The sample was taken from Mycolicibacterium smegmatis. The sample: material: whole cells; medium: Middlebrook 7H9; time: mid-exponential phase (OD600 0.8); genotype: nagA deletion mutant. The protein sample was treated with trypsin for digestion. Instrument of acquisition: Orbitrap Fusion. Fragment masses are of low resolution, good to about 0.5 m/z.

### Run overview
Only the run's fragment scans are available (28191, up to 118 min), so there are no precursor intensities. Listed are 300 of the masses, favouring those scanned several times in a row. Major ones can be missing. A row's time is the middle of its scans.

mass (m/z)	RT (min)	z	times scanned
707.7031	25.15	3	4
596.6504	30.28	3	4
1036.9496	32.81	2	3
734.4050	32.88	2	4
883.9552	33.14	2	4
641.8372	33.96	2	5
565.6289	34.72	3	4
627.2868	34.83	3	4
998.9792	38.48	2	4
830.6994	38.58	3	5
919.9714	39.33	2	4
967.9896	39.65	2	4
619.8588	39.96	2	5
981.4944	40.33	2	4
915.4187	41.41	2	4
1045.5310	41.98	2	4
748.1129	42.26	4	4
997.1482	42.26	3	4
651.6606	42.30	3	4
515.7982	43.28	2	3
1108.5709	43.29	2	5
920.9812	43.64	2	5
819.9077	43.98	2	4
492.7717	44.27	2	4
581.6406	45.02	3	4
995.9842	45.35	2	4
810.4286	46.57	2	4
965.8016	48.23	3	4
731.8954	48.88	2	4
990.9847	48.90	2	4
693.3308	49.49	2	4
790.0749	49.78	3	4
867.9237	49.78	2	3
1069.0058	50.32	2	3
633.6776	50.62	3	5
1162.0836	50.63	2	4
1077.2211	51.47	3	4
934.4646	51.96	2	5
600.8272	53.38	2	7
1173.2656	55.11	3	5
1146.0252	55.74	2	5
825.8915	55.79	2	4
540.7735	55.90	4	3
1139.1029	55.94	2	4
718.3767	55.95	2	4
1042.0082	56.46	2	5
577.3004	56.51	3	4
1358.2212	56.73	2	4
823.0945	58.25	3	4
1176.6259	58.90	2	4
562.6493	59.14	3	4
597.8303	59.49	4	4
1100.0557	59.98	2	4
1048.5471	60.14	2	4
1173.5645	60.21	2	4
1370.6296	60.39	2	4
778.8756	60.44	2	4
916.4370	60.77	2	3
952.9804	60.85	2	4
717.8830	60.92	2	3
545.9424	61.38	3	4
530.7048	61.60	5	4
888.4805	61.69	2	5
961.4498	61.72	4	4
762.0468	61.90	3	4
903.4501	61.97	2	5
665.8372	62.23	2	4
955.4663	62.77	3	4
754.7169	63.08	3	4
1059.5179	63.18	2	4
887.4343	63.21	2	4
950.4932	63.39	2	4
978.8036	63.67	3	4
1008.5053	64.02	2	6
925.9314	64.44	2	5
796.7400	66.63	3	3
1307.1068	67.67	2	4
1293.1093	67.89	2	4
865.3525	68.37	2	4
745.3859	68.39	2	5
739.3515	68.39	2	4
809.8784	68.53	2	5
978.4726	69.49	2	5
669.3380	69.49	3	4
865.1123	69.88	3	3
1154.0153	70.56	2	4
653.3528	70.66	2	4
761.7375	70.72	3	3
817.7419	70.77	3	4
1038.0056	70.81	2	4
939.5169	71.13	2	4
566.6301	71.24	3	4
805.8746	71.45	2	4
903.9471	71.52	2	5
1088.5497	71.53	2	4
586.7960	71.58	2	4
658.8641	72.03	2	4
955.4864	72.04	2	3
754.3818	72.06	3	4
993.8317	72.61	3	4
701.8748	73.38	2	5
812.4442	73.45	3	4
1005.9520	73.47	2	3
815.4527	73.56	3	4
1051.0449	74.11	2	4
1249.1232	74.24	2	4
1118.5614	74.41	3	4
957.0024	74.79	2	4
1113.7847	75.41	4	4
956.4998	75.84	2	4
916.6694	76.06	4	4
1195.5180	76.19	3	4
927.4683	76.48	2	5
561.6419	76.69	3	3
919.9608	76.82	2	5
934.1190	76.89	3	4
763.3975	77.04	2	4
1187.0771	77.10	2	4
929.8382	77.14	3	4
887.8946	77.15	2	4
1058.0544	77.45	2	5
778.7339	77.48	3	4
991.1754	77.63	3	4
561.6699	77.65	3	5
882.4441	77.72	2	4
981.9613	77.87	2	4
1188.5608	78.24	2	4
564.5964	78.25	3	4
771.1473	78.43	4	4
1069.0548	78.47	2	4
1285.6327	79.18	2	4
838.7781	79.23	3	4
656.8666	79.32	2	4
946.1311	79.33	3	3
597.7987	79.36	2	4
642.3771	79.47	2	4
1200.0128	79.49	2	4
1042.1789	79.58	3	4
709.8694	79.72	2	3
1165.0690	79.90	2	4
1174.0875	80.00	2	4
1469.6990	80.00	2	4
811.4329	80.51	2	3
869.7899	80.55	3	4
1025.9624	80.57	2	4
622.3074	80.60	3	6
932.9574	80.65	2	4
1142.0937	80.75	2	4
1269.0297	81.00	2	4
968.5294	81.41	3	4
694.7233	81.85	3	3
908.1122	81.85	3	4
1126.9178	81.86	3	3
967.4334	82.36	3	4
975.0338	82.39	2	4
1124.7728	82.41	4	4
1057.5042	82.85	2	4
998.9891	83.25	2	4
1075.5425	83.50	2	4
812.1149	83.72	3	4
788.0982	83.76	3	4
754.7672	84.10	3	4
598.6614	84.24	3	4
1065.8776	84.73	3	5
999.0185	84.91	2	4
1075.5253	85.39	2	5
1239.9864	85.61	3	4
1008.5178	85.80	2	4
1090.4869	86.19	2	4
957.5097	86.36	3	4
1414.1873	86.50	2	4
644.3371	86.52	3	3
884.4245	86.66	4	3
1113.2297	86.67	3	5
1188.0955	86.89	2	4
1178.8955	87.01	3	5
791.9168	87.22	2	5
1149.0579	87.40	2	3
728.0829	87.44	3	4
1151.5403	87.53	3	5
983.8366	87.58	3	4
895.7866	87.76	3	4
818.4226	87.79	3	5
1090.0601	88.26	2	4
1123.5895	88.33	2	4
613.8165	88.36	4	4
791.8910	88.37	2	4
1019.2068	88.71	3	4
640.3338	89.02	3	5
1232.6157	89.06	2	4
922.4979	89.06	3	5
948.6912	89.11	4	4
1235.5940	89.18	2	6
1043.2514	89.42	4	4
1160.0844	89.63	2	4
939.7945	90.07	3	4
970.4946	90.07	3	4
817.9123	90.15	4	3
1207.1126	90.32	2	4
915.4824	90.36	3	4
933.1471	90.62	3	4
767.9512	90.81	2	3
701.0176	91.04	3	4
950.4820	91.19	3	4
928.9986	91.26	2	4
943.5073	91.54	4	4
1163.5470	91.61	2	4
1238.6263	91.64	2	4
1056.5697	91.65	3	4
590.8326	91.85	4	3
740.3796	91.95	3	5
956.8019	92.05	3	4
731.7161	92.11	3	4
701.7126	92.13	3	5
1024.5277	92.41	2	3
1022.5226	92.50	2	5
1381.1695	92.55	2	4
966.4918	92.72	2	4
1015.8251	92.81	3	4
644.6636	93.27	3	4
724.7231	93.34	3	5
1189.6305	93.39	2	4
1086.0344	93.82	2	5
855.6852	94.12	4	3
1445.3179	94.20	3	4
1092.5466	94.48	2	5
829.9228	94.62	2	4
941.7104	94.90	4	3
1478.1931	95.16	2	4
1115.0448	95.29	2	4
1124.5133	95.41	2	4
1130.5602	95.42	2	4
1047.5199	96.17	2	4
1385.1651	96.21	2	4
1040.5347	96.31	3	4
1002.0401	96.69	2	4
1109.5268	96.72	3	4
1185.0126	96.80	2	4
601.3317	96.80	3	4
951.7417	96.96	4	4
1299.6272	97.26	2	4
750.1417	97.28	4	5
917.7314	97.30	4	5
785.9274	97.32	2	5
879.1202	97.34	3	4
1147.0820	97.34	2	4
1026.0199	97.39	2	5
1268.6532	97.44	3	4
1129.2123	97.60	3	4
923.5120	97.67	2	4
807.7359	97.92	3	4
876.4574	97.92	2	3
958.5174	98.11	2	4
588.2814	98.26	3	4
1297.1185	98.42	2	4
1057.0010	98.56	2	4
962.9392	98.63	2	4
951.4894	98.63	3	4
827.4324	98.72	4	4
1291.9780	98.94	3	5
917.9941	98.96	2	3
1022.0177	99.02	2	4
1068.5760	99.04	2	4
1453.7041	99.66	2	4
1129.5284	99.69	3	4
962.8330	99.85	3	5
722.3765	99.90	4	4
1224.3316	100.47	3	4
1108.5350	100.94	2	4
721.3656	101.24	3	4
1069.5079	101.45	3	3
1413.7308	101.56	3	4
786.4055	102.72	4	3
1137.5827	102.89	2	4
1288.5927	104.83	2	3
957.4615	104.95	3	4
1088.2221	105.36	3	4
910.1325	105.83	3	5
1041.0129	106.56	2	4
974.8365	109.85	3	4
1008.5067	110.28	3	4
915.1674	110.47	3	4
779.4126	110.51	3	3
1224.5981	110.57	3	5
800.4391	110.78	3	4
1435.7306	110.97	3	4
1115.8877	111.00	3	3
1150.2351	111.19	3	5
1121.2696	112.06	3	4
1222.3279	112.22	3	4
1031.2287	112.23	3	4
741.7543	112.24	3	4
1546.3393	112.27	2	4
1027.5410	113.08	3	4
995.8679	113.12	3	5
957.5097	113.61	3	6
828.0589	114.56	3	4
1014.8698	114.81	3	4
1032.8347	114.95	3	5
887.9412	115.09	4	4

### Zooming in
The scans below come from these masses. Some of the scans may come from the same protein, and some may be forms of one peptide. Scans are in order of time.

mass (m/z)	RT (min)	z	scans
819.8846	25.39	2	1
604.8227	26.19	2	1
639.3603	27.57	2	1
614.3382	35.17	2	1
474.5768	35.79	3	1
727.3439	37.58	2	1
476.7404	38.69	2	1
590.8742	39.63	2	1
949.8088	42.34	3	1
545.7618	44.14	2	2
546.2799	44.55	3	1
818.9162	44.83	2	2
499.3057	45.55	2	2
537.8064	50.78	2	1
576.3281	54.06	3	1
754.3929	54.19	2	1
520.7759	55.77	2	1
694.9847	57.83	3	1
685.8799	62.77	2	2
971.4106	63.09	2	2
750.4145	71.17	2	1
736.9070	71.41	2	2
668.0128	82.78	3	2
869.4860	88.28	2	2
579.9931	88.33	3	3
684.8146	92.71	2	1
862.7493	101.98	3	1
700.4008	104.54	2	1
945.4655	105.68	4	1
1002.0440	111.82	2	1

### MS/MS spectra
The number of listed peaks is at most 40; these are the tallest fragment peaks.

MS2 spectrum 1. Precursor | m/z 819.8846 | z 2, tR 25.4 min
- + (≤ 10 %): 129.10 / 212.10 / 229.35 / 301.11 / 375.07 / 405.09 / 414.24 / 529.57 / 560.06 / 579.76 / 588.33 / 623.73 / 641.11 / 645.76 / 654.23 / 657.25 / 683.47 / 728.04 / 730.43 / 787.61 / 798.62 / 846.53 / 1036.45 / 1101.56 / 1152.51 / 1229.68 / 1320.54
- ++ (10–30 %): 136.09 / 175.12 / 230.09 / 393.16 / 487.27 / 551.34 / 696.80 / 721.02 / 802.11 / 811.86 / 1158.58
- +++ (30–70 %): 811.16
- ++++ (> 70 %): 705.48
Matched peaks:
136.09,imm Y
175.12,y1
212.10,b2-18
230.09,b2
375.07,b3-18
393.16,b3
487.27,y5
560.06,y11(2+)
588.33,y12(2+)
623.73,y13(2+)
657.25,b7-18
705.48,y14(2+)
811.16,precursor-18(2+)
811.86,precursor-17(2+)
846.53,y8-17
1101.56,y11-17
1152.51,b11
1158.58,y12-17
1229.68,y13-17
Candidates, best first:
  NDYAGPGTGYRPSGAR, 90%
From: Diol/glycerol dehydratase large subunit domain-containing protein (MSMEI_1510, I7FGK5)

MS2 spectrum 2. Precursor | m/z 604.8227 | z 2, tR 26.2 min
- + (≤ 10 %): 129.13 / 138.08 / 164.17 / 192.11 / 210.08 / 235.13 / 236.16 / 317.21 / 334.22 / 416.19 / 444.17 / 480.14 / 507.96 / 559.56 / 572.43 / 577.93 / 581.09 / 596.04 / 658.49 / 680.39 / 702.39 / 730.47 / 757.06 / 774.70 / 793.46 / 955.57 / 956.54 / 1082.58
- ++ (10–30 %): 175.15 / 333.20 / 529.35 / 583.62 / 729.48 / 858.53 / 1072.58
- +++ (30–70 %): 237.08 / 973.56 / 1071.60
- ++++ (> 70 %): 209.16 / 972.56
Matched peaks:
175.15,y1
209.16,a2
237.08,b2
317.21,y3
333.20,b3-18
416.19,y4
480.14,b4
529.35,y5
596.04,precursor-18(2+)
658.49,y6
680.39,b6
729.48,y7
730.47,y7 M+1
793.46,b7
858.53,y8
955.57,y9-17
956.54,y9-17 M+1
972.56,y9
973.56,y9 M+1
1071.60,y10
1072.58,y10 M+1
Candidates, best first:
  HVNEAEIVAAR, 99%
From: Diol/glycerol dehydratase large subunit domain-containing protein (MSMEI_1510, I7FGK5)

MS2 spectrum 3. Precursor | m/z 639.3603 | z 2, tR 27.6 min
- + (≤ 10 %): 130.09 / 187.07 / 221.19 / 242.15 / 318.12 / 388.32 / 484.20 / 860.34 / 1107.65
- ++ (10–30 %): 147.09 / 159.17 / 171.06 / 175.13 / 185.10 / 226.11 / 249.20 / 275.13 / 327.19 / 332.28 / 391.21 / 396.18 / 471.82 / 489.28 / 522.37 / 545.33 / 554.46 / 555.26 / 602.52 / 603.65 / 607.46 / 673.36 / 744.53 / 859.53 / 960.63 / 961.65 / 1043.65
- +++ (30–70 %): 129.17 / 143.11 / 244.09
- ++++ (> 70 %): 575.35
Matched peaks:
129.17,y1-18
143.11,a2
147.09,y1
171.06,b2
275.13,y2
318.12,b3
388.32,y3
391.21,a4
489.28,y4
545.33,y10-18(2+)
554.46,y10(2+)
602.52,y5
673.36,y6
744.53,y7
859.53,y8
860.34,y8 M+1
960.63,y9
961.65,y9 M+1
1107.65,y10
Candidates, best first:
  AVM[Oxidation]TDAALTIKK, 99%
From: Aldehyde dehydrogenase (NAD) family protein (MSMEG_5859, A0R4J8)

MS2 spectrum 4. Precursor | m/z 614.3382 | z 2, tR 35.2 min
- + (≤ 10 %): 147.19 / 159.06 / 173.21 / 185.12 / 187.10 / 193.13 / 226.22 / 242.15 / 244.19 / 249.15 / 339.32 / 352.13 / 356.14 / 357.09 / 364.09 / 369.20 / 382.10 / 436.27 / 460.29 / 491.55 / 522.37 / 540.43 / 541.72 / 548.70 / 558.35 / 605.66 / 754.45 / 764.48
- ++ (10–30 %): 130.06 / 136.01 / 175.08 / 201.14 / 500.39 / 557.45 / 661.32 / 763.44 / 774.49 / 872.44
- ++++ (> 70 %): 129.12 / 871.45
Matched peaks:
175.08,y1
201.14,a2
339.32,b3-18
357.09,b3
500.39,y9(2+)
661.32,y6
774.49,y7
871.45,y8
872.44,y8 M+1
Candidates, best first:
  DLKPLSAVNDR, 99%
From: Diol/glycerol dehydratase large subunit domain-containing protein (MSMEI_1510, I7FGK5)

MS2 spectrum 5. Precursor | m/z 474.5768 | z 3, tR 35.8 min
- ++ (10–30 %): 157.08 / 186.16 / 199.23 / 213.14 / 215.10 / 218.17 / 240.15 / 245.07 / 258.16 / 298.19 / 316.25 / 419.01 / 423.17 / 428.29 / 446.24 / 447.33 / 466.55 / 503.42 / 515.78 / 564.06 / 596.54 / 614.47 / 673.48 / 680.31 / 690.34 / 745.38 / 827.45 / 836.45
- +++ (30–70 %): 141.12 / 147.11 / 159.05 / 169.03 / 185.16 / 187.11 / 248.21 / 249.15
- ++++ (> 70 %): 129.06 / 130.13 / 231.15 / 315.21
Matched peaks:
129.06,y1-18
147.11,y1
185.16,a2
213.14,b2
258.16,y2-18
419.01,y7(2+)
423.17,y3
680.31,y5
836.45,y7
Candidates, best first:
  VLEDEGVEKFEK, 90%
From: Transaldolase (tal, A0QWX9)

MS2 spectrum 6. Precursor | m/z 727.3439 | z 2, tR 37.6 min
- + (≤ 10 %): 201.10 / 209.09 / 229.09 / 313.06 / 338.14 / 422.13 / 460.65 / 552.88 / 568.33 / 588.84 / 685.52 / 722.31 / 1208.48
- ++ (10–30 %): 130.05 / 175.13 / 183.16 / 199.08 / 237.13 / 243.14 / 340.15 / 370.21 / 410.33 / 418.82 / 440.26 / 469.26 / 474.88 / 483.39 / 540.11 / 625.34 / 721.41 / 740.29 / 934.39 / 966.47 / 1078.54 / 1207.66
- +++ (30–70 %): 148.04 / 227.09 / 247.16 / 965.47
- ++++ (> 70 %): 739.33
Matched peaks:
130.05,y1-18
148.04,y1
209.09,a2
229.09,y2-18
237.13,b2
247.16,y2
338.14,b3
370.21,b7(2+)
418.82,b8(2+)
483.39,b9(2+)
625.34,b6
721.41,b7-18
739.33,b7
740.29,b7 M+1
965.47,b9
966.47,b9 M+1
1078.54,b10
1207.66,b11
1208.48,b11 M+1
Candidates, best first:
  HVTSAENPELEVE, 99%
From: Diol/glycerol dehydratase large subunit domain-containing protein (MSMEI_1510, I7FGK5)

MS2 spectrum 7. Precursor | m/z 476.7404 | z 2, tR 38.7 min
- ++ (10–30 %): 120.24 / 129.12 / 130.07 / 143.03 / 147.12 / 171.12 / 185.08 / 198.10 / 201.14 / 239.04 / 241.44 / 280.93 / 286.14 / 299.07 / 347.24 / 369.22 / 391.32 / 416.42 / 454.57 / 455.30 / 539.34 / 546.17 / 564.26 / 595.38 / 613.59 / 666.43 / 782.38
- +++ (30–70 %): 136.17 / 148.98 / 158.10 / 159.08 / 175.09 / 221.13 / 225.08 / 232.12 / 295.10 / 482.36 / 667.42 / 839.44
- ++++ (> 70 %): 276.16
Matched peaks:
136.17,imm Y
143.03,a2
158.10,y1-17
171.12,b2
175.09,y1
276.16,y2
286.14,b3
391.32,y3
667.42,y5
782.38,y6
839.44,y7
Candidates, best first:
  LGDYLDTR, 99%
From: Mycothiol-dependent maleylpyruvate isomerase metal-binding domain-containing protein (MSMEI_5527, I7G8I6)

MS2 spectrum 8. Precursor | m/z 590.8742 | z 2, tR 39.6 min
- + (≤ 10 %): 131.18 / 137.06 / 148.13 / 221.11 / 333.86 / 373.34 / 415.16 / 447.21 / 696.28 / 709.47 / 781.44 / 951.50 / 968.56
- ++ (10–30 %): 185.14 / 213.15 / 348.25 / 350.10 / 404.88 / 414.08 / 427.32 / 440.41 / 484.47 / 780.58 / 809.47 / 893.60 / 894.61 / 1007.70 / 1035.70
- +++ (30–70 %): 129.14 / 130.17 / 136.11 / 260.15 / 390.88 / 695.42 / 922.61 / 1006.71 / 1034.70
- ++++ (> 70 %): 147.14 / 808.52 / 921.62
Matched peaks:
129.14,y1-18
147.14,y1
185.14,a2
213.15,b2
260.15,y2
348.25,b6(2+)
373.34,y3
404.88,b7(2+)
427.32,y7(2+)
484.47,b4
695.42,b6
696.28,b6 M+1
808.52,b7
809.47,b7 M+1
893.60,a8
921.62,b8
922.61,b8 M+1
968.56,y8
1034.70,b9
1035.70,b9 M+1
Candidates, best first:
  IVDRPNLLIK, 99%
From: Transaldolase (tal, A0QWX9)

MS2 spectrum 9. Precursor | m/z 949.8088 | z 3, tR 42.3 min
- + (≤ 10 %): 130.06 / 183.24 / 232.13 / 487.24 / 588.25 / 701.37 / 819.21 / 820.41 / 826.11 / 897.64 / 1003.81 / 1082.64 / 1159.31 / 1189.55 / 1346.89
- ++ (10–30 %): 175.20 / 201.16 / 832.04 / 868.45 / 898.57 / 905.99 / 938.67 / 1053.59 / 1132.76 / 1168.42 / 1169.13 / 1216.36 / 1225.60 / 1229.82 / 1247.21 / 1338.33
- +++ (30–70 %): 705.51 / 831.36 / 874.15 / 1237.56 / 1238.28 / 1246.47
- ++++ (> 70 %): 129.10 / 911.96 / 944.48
Against scan 1, this peptide measures about 1208.65 Da heavier. Recurring here: that scan's y1, y5, y12(2+) and y14(2+).
Matched peaks:
175.20,y1
201.16,a2
487.24,y5
588.25,y12(2+)
705.51,y14(2+)
831.36,y24(3+)
874.15,y25(3+)
911.96,y26(3+)
938.67,b9
1053.59,b10
1229.82,b23(2+)
1246.47,y24(2+)
Candidates, best first:
  DLKPLSAVNDRNDYAGPGTGYRPSGAR, 90%
From: Diol/glycerol dehydratase large subunit domain-containing protein (MSMEI_1510, I7FGK5)

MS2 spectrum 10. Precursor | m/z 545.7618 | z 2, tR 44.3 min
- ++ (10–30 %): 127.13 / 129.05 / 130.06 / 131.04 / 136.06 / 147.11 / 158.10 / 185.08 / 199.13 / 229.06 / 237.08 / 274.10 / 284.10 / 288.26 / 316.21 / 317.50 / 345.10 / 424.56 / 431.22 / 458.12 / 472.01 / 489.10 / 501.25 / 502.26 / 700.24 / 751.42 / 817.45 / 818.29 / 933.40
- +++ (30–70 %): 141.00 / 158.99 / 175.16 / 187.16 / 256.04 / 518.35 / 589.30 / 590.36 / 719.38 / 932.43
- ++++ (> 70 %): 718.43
Matched peaks:
158.10,y1-17
175.16,y1
187.16,b2
345.10,a3
501.25,y8-18(2+) or y4-17
518.35,y4
589.30,y5
718.43,y6
719.38,y6 M+1
Candidates, best first:
  ADWEALTER, 99%
From: R2-like ligand binding oxidase (nrdB, A0QPD3)

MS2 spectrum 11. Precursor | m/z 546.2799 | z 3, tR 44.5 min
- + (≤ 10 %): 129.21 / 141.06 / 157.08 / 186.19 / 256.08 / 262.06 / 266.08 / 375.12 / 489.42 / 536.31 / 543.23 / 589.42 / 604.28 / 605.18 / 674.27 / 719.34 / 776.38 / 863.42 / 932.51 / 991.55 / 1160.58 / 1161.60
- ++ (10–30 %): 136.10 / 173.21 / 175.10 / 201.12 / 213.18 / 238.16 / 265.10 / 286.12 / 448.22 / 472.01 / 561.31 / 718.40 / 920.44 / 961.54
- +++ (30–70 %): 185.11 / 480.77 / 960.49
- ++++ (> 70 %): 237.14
Matched peaks:
129.21,y1-18
136.10,imm Y
237.14,a2
262.06,y2
265.10,b2
480.77,y8(2+)
489.42,y4
536.31,y9-18(2+)
604.28,y5
863.42,y7
960.49,y8
961.54,y8 M+1
1160.58,y10
1161.60,y10 M+1
Candidates, best first:
  TYVIAEPC[Carbamidomethyl]VDVKDK, 99%
From: Ferredoxin (MSMEG_5122, A0R2I1)

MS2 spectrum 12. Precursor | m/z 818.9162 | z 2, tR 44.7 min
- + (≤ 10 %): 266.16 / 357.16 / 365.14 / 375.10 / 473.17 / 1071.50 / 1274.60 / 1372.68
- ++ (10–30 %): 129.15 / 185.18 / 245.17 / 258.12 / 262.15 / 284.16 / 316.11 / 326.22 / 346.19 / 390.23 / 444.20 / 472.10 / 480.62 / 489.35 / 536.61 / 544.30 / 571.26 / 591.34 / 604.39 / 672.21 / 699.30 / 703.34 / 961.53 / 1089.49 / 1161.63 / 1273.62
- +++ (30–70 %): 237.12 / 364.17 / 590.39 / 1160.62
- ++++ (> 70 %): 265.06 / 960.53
Same neutral mass as scan 11, at another charge and at about the same time. Recurring here: scan 11's b2, y2, y4, y5, y8 and y10.
Matched peaks:
129.15,y1-18
237.12,a2
245.17,y2-17
262.15,y2
265.06,b2
346.19,b3-18
364.17,b3
365.14,b3 M+1
390.23,y3
489.35,y4
604.39,y5
703.34,y6
960.53,y8
961.53,y8 M+1
1071.50,y9-18
1089.49,y9
1160.62,y10
1161.63,y10 M+1
1273.62,y11
1274.60,y11 M+1
1372.68,y12
Candidates, best first:
  TYVIAEPC[Carbamidomethyl]VDVKDK, 99%
From: Ferredoxin (MSMEG_5122, A0R2I1)

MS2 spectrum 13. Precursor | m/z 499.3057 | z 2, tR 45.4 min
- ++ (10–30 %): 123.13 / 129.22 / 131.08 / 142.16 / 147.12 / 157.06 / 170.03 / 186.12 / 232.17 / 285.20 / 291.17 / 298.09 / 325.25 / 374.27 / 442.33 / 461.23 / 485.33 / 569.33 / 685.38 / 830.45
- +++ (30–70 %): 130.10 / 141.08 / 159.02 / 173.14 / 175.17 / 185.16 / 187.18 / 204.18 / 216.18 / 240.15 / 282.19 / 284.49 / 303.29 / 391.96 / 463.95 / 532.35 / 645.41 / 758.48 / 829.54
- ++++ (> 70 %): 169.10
Matched peaks:
141.08,a2
147.12,y1
169.10,b2
204.18,y2
240.15,b3
285.20,y3-18
303.29,y3
325.25,a4
374.27,y4
461.23,y5
463.95,y10(2+)
532.35,y6
645.41,y7
758.48,y8
829.54,y9
830.45,y9 M+1
Candidates, best first:
  APALLASAVGK, 99%
From: L-xylulose reductase (MSMEG_3262, A0QXD6)

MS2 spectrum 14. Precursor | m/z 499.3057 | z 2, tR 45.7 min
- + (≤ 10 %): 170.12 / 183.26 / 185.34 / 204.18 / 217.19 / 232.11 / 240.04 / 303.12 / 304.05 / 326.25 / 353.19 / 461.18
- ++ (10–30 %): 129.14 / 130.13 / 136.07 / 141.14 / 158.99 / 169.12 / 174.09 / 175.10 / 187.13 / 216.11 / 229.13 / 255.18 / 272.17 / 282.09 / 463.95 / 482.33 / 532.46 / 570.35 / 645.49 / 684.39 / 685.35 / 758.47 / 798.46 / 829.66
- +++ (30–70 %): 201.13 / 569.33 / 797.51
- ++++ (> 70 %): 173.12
The same precursor as scan 13 and at about the same time. The peaks in common include scan 13's y2, y3, y5, y6, y7, y8, y9 and y10(2+).
Matched peaks:
129.14,y1-18
141.14,a2
169.12,b2
187.13,y2-17
204.18,y2
240.04,b3
303.12,y3
353.19,b4
461.18,y5
463.95,y10(2+)
532.46,y6
645.49,y7
758.47,y8
829.66,y9
Candidates, best first:
  APALLASAVGK, 99%
From: L-xylulose reductase (MSMEG_3262, A0QXD6)

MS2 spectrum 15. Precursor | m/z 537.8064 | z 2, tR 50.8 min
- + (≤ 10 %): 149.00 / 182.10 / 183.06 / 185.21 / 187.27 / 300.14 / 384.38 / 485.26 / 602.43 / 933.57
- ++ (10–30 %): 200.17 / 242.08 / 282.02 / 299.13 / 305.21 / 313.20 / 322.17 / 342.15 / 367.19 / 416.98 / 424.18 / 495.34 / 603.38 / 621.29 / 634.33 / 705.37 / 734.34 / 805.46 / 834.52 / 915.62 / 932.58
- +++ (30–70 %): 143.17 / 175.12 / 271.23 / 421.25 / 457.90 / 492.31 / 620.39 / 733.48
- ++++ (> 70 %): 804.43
Matched peaks:
143.17,b2
175.12,y1
271.23,b3
305.21,y2-17
322.17,y2
342.15,b4
367.19,y6(2+)
421.25,y3
492.31,y4
603.38,y5-17
620.39,y5
621.29,y5 M+1
733.48,y6
734.34,y6 M+1
804.43,y7
805.46,y7 M+1
932.58,y8
933.57,y8 M+1
Candidates, best first:
  AAQALQAVFR, 99%
From: Diol/glycerol dehydratase large subunit domain-containing protein (MSMEI_1510, I7FGK5)

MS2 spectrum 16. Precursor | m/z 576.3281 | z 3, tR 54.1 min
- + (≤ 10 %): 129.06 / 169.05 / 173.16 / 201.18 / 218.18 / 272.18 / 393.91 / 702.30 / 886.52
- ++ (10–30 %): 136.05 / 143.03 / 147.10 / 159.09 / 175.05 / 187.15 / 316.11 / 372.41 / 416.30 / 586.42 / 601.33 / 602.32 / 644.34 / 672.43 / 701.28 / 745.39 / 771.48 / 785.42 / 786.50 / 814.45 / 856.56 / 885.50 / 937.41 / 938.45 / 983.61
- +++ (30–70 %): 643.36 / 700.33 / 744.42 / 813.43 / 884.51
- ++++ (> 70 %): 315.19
Matched peaks:
129.06,y1-18
147.10,y1
173.16,a2
201.18,b2
218.18,y2
315.19,y3
416.30,y4
586.42,y6
601.33,b5
602.32,b5 M+1
643.36,y7
644.34,y7 M+1
700.33,b6
701.28,b6 M+1
744.42,y8
745.39,y8 M+1
785.42,a7
813.43,b7
884.51,b8
885.50,b8 M+1
983.61,b9
Candidates, best first:
  VTRDEVIAVTGGLTPAK, 99%
From: Diol/glycerol dehydratase large subunit domain-containing protein (MSMEI_1510, I7FGK5)

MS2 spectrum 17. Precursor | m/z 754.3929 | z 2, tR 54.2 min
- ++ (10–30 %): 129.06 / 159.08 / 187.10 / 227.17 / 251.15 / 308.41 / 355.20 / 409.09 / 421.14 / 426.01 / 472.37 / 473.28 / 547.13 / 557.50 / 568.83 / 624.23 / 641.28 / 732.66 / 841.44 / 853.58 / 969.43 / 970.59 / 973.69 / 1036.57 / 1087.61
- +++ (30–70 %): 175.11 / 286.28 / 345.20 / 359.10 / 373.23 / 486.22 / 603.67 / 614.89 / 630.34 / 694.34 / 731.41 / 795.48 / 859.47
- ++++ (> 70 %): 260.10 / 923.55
Matched peaks:
159.08,a2
175.11,y1
187.10,b2
359.10,b4
472.37,b5
557.50,a6
694.34,y6
795.48,y7
923.55,y8
1036.57,y9
Candidates, best first:
  VSGDLLQTSAIM[Oxidation]TR, 99%
From: Diol/glycerol dehydratase large subunit domain-containing protein (MSMEI_1510, I7FGK5)

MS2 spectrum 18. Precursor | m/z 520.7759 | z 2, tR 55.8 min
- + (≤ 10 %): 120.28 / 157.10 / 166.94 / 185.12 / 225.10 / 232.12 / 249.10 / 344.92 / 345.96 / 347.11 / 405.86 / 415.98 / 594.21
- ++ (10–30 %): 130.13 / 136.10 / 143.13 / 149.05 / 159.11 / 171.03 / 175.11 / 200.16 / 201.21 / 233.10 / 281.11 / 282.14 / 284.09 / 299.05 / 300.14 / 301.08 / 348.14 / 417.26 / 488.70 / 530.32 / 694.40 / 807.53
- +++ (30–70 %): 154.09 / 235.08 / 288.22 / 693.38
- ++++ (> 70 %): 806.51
Matched peaks:
136.10,imm Y
157.10,y1-18
175.11,y1
235.08,b2
288.22,y2
348.14,b3
417.26,y3
530.32,y4
693.38,y5
694.40,y5 M+1
806.51,y6
807.53,y6 M+1
Candidates, best first:
  SM[Oxidation]LYLEIR, 99%
From: Diol/glycerol dehydratase large subunit domain-containing protein (MSMEI_1510, I7FGK5)

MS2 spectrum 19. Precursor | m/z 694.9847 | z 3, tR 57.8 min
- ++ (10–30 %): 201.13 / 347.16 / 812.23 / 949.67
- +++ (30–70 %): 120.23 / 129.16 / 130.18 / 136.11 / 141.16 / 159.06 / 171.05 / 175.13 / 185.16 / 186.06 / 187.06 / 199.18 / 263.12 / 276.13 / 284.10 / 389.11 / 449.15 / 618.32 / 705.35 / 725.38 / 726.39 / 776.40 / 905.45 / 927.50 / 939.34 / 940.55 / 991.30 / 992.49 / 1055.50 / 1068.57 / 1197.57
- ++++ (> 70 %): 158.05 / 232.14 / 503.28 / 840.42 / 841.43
Matched peaks:
136.11,imm Y
158.05,a2
175.13,y1
232.14,y2
347.16,y3
503.28,y5
618.32,y6
705.35,y7
776.40,y8
812.23,y15(2+)
905.45,y9
949.67,y17(2+)
1068.57,y10
1197.57,y11
Candidates, best first:
  NAC[Carbamidomethyl]DLLAKEYEASDGVDGR, 99%
From: Transaldolase (tal, A0QWX9)

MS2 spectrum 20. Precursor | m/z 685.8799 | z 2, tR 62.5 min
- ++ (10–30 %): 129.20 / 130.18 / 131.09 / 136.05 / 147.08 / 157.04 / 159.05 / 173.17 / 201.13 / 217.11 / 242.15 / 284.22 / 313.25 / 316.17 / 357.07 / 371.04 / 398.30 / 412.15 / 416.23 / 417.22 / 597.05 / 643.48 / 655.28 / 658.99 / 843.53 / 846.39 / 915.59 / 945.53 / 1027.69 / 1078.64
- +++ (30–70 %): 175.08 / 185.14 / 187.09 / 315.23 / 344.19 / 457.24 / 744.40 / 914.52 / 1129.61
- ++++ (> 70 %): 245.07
Against scan 16, the neutral mass is about 356.22 Da lighter. Recurring here: scan 16's y1, y3, y4, y7 and y8. Shifted by that mass: that scan's b5 to 245.07 (b2 here), b6 to 344.19 (b3 here), b7 to 457.24 (b4 here).
Matched peaks:
129.20,y1-18
130.18,y1-17
147.08,y1
201.13,y2-17
217.11,a2
245.07,b2
313.25,y7-18(2+)
315.23,y3
344.19,b3
398.30,y4-18
416.23,y4
457.24,b4
643.48,y7
744.40,y8
843.53,y9
914.52,y10
915.59,y10 M+1
1027.69,y11
Candidates, best first:
  DEVIAVTGGLTPAK, 99%
From: Diol/glycerol dehydratase large subunit domain-containing protein (MSMEI_1510, I7FGK5)

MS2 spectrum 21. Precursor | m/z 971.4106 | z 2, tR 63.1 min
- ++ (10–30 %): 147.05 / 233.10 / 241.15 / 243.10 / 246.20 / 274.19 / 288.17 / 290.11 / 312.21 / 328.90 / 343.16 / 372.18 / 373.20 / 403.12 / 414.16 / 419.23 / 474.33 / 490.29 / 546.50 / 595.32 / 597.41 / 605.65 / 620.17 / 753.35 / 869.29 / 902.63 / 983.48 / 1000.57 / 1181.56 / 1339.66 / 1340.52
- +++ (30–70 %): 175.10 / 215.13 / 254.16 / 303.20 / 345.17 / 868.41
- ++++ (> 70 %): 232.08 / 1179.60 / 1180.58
Matched peaks:
175.10,y1
232.08,b2
246.20,y2
303.20,y3
345.17,b3
414.16,y4-18
474.33,b4
595.32,y5
868.41,y7
869.29,y7 M+1
983.48,y8
1179.60,y10
1180.58,y10 M+1
1339.66,y11
1340.52,y11 M+1
Candidates, best first:
  AC[Carbamidomethyl]IEEC[Carbamidomethyl]PVDC[Carbamidomethyl]IYEGAR, 99%
From: Ferredoxin (MSMEG_5122, A0R2I1)

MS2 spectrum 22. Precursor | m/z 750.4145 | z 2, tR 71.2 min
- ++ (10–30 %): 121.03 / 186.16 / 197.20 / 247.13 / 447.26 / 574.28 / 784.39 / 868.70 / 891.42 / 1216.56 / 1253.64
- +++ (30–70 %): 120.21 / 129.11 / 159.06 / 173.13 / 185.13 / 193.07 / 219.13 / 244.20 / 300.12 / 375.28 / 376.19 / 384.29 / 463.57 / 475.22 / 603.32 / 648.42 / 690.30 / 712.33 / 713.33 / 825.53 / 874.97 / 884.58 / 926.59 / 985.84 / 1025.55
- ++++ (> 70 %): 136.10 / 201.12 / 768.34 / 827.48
Matched peaks:
120.21,imm F
219.13,a2
247.13,b2
375.28,y3
376.19,b3
447.26,a4
475.22,b4
574.28,b5
603.32,y5
690.30,y6
827.48,y7
926.59,y8
1025.55,y9
1253.64,y11
Candidates, best first:
  VFEVVVHSLDISR, 99%
From: Mycothiol-dependent maleylpyruvate isomerase metal-binding domain-containing protein (MSMEI_5527, I7G8I6)

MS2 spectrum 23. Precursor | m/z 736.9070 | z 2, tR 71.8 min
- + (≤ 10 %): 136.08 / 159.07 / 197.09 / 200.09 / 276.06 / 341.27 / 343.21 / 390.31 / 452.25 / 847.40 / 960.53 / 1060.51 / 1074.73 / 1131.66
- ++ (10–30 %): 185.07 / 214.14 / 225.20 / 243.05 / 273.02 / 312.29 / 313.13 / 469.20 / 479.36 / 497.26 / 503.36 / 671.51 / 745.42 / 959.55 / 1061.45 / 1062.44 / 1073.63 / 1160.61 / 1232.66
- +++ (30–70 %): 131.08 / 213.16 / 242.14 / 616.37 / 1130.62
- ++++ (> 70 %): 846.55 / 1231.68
Matched peaks:
225.20,b2-17
242.14,b2
276.06,y2
343.21,b3
390.31,y3
497.26,b5-17
503.36,y4
616.37,y5
671.51,y12-18(2+)
745.42,y6
846.55,y7
847.40,y7 M+1
959.55,y8
960.53,y8 M+1
1073.63,y9
1074.73,y9 M+1
1130.62,y10
1131.66,y10 M+1
1231.68,y11
1232.66,y11 M+1
Candidates, best first:
  LQTGNLTELINTR, 99%
From: Transaldolase (tal, A0QWX9)

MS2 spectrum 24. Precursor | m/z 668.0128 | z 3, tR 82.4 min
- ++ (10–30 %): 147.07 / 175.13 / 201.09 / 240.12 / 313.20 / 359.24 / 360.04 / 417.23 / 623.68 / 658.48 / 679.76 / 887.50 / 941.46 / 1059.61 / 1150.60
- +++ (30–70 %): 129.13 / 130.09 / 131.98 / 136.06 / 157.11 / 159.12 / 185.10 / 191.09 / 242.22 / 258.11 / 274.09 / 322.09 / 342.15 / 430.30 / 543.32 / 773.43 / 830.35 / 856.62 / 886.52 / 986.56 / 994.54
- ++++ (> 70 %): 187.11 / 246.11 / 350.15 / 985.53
Matched peaks:
129.13,y1-18
147.07,y1
159.12,imm W
246.11,a2
274.09,b2
417.23,y4
623.68,y12(2+)
679.76,y13(2+) or b12(2+)
773.43,y7
830.35,y8
941.46,y9-17
1059.61,y10
Candidates, best first:
  SWQELLDATQGQLDAAKK, 90%
From: Transaldolase (tal, A0QWX9)

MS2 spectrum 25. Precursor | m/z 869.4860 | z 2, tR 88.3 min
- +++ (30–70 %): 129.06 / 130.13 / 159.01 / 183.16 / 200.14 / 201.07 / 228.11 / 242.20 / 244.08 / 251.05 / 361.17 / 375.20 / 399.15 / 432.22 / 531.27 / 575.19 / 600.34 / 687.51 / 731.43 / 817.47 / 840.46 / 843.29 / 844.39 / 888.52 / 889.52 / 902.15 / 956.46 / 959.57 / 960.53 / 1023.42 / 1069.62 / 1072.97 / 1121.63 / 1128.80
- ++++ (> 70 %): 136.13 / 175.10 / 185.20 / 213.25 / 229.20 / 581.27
Matched peaks:
175.10,y1
200.14,a3
228.11,b3
581.27,y5
843.29,y7
956.46,y8
1069.62,y9
Candidates, best first:
  GGLVNEVLIFDGHLVR, 90%
From: SnoaL-like domain-containing protein (MSMEI_1397, I7F8I7)

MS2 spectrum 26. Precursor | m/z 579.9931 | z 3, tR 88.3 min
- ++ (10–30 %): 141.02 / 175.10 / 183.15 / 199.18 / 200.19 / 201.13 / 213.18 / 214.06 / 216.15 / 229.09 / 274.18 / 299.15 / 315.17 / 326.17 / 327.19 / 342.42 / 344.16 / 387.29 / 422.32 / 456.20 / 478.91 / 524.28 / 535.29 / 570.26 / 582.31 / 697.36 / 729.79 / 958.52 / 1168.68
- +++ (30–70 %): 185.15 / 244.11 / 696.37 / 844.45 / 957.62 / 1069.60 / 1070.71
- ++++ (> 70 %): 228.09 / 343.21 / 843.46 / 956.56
The same neutral mass as scan 25, in a different charge state and at about the same time. Recurring here: scan 25's b3, y1, y7, y8 and y9.
Matched peaks:
175.10,y1
228.09,b3
274.18,y2
299.15,a4
387.29,y3
422.32,y7(2+)
478.91,y8(2+)
524.28,y4
535.29,y9(2+)
570.26,b6
696.37,y6
697.36,y6 M+1
843.46,y7
844.45,y7 M+1
956.56,y8
957.62,y8 M+1
1069.60,y9
1168.68,y10
Candidates, best first:
  GGLVNEVLIFDGHLVR, 99%
From: SnoaL-like domain-containing protein (MSMEI_1397, I7F8I7)

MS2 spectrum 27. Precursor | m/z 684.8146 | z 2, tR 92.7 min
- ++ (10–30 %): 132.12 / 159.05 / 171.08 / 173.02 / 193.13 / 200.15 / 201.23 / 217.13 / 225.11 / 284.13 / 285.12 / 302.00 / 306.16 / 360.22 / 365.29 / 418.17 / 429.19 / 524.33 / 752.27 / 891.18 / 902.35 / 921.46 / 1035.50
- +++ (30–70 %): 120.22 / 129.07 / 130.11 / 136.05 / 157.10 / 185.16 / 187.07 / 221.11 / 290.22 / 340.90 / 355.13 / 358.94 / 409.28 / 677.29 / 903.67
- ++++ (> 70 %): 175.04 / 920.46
Matched peaks:
157.10,y1-18
159.05,imm W
175.04,y1
306.16,a2
409.28,y3
524.33,y4
752.27,y6
920.46,y8
921.46,y8 M+1
1035.50,y9
Candidates, best first:
  FWDPADIDFSR, 99%
From: R2-like ligand binding oxidase (nrdB, A0QPD3)

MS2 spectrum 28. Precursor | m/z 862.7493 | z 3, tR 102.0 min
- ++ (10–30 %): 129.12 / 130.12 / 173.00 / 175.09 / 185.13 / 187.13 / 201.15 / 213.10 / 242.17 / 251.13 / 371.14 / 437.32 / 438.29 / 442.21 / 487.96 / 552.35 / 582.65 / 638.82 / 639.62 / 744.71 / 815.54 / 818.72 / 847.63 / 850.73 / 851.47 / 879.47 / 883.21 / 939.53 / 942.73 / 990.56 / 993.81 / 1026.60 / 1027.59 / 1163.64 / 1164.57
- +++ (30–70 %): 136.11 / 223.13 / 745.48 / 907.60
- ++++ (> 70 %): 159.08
Matched peaks:
136.11,imm Y
159.08,imm W
175.09,y1
223.13,a2
251.13,b2
437.32,y3
552.35,y4
638.82,y10(2+)
818.72,y13(2+)
879.47,y7
1026.60,y8
1027.59,y8 M+1
1163.64,y9
Candidates, best first:
  SYWTTALAGM[Oxidation]PDLHFEVVDVYR, 99%
From: SnoaL-like domain-containing protein (MSMEI_1397, I7F8I7)

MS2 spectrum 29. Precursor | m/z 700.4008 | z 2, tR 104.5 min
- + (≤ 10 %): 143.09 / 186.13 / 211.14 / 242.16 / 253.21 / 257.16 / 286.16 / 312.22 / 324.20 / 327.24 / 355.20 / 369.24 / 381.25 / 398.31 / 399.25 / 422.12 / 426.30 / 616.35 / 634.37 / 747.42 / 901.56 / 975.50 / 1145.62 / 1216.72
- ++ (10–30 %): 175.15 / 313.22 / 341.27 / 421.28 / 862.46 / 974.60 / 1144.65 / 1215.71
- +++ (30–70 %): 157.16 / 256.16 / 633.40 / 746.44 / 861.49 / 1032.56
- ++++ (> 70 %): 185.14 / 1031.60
Matched peaks:
157.16,a2 or y1-18
175.15,y1
185.14,b2
256.16,b3
341.27,a4
369.24,b4
398.31,a5
421.28,y3
422.12,y3 M+1
426.30,b5
616.35,y5-17
633.40,y5
634.37,y5 M+1
746.44,y6
747.42,y6 M+1
861.49,y7
862.46,y7 M+1
974.60,y8
975.50,y8 M+1
1031.60,y9
1032.56,y9 M+1
1144.65,y10
1145.62,y10 M+1
1215.71,y11
1216.72,y11 M+1
Candidates, best first:
  LAAIGIDLPDVFR, 99%
From: Transaldolase (tal, A0QWX9)

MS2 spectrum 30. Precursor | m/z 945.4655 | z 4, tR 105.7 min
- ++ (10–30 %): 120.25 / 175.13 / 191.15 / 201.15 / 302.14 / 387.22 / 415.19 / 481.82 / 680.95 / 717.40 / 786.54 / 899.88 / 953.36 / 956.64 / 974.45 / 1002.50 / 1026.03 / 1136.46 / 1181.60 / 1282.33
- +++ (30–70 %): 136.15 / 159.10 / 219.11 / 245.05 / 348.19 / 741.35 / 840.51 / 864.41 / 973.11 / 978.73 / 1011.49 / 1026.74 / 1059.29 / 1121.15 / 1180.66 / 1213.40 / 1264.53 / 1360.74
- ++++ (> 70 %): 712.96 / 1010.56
Matched peaks:
120.25,imm F
159.10,imm W
175.13,y1
191.15,a2
201.15,b2-18
219.11,b2
348.19,b3
717.40,y7
864.41,y8
899.88,y16(2+)
956.64,y17(2+)
978.73,y26(3+)
1002.50,y27(3+)
1026.03,y28(3+)
1026.74,b19(2+)
1059.29,y29(3+)
1121.15,y30(3+)
1213.40,y22(2+)
Candidates, best first:
  FAEAWVAAWNAHDVEAVLAHFHDDVLFSSPVATR, 90%
From: SnoaL-like domain-containing protein (MSMEI_1397, I7F8I7)

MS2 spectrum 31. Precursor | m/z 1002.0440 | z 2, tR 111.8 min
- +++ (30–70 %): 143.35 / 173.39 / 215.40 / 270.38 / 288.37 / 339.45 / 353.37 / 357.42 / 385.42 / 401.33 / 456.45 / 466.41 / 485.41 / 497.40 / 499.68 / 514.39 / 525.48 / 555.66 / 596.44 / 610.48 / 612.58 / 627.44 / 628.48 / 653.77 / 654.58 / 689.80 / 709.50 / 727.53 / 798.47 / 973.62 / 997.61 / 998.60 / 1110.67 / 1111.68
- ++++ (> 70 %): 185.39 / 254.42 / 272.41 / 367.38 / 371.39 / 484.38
Matched peaks:
185.39,b2
270.38,y2-18
288.37,y2
401.33,b4
484.38,b5-18
485.41,b5-18 M+1
798.47,y7
Candidates, best first:
  ALESTGFADIAENLLAVLR, 90%
From: Diol/glycerol dehydratase large subunit domain-containing protein (MSMEI_1510, I7FGK5)

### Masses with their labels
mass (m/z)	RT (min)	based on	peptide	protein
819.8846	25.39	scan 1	NDYAGPGTGYRPSGAR	Diol/glycerol dehydratase large subunit domain-containing protein (I7FGK5)
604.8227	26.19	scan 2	HVNEAEIVAAR	Diol/glycerol dehydratase large subunit domain-containing protein (I7FGK5)
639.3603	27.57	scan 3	AVM[Oxidation]TDAALTIKK	Aldehyde dehydrogenase (NAD) family protein (A0R4J8)
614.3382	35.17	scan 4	DLKPLSAVNDR	Diol/glycerol dehydratase large subunit domain-containing protein (I7FGK5)
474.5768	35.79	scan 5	VLEDEGVEKFEK	tal
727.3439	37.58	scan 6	HVTSAENPELEVE	Diol/glycerol dehydratase large subunit domain-containing protein (I7FGK5)
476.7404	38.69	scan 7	LGDYLDTR	Mycothiol-dependent maleylpyruvate isomerase metal-binding domain-containing protein (I7G8I6)
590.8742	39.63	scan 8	IVDRPNLLIK	tal
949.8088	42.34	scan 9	DLKPLSAVNDRNDYAGPGTGYRPSGAR	Diol/glycerol dehydratase large subunit domain-containing protein (I7FGK5)
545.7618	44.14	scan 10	ADWEALTER	nrdB
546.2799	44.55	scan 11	TYVIAEPC[Carbamidomethyl]VDVKDK	Ferredoxin (A0R2I1)
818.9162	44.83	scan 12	TYVIAEPC[Carbamidomethyl]VDVKDK	Ferredoxin (A0R2I1)
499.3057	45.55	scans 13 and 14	APALLASAVGK	L-xylulose reductase (A0QXD6)
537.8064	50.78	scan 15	AAQALQAVFR	Diol/glycerol dehydratase large subunit domain-containing protein (I7FGK5)
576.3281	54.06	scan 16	VTRDEVIAVTGGLTPAK	Diol/glycerol dehydratase large subunit domain-containing protein (I7FGK5)
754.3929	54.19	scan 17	VSGDLLQTSAIM[Oxidation]TR	Diol/glycerol dehydratase large subunit domain-containing protein (I7FGK5)
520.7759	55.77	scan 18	SM[Oxidation]LYLEIR	Diol/glycerol dehydratase large subunit domain-containing protein (I7FGK5)
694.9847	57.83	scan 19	NAC[Carbamidomethyl]DLLAKEYEASDGVDGR	tal
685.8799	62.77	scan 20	DEVIAVTGGLTPAK	Diol/glycerol dehydratase large subunit domain-containing protein (I7FGK5)
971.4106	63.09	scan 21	AC[Carbamidomethyl]IEEC[Carbamidomethyl]PVDC[Carbamidomethyl]IYEGAR	Ferredoxin (A0R2I1)
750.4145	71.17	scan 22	VFEVVVHSLDISR	Mycothiol-dependent maleylpyruvate isomerase metal-binding domain-containing protein (I7G8I6)
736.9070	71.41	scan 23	LQTGNLTELINTR	tal
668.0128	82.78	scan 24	SWQELLDATQGQLDAAKK	tal
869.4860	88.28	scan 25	GGLVNEVLIFDGHLVR	SnoaL-like domain-containing protein (I7F8I7)
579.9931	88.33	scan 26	GGLVNEVLIFDGHLVR	SnoaL-like domain-containing protein (I7F8I7)
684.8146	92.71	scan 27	FWDPADIDFSR	nrdB
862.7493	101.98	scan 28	SYWTTALAGM[Oxidation]PDLHFEVVDVYR	SnoaL-like domain-containing protein (I7F8I7)
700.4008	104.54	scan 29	LAAIGIDLPDVFR	tal
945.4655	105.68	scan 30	FAEAWVAAWNAHDVEAVLAHFHDDVLFSSPVATR	SnoaL-like domain-containing protein (I7F8I7)
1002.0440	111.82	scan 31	ALESTGFADIAENLLAVLR	Diol/glycerol dehydratase large subunit domain-containing protein (I7FGK5)

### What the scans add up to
- Scans 1, 2, 4, 6, 9, 15, 16, 17, 18, 20 and 31: 11 peptides of Diol/glycerol dehydratase large subunit domain-containing protein (MSMEI_1510, I7FGK5). These scans cover residues 108-124, 287-294, 414-424, 427-436, 488-506, 509-549 and 558-570 of its 570 residues.
- Scans 5, 8, 19, 23, 24 and 29: 6 peptides of Transaldolase (tal, A0QWX9). These scans cover residues 27-39, 89-107, 133-142 and 329-371 of its 371 residues.
- Scans 7 and 22: 2 peptides of Mycothiol-dependent maleylpyruvate isomerase metal-binding domain-containing protein (MSMEI_5527, I7G8I6). These scans cover residues 130-150 of its 200 residues.
- Scans 10 and 27: 2 peptides of R2-like ligand binding oxidase (nrdB, A0QPD3). These scans cover residues 31-41 and 44-52 of its 320 residues.
- Scans 11, 12 and 21: 2 peptides of Ferredoxin (MSMEG_5122, A0R2I1). These scans cover residues 2-31 of its 107 residues.
- Scans 25, 26, 28 and 30: 3 peptides of SnoaL-like domain-containing protein (MSMEI_1397, I7F8I7). These scans cover residues 13-46, 63-84 and 98-113 of its 121 residues.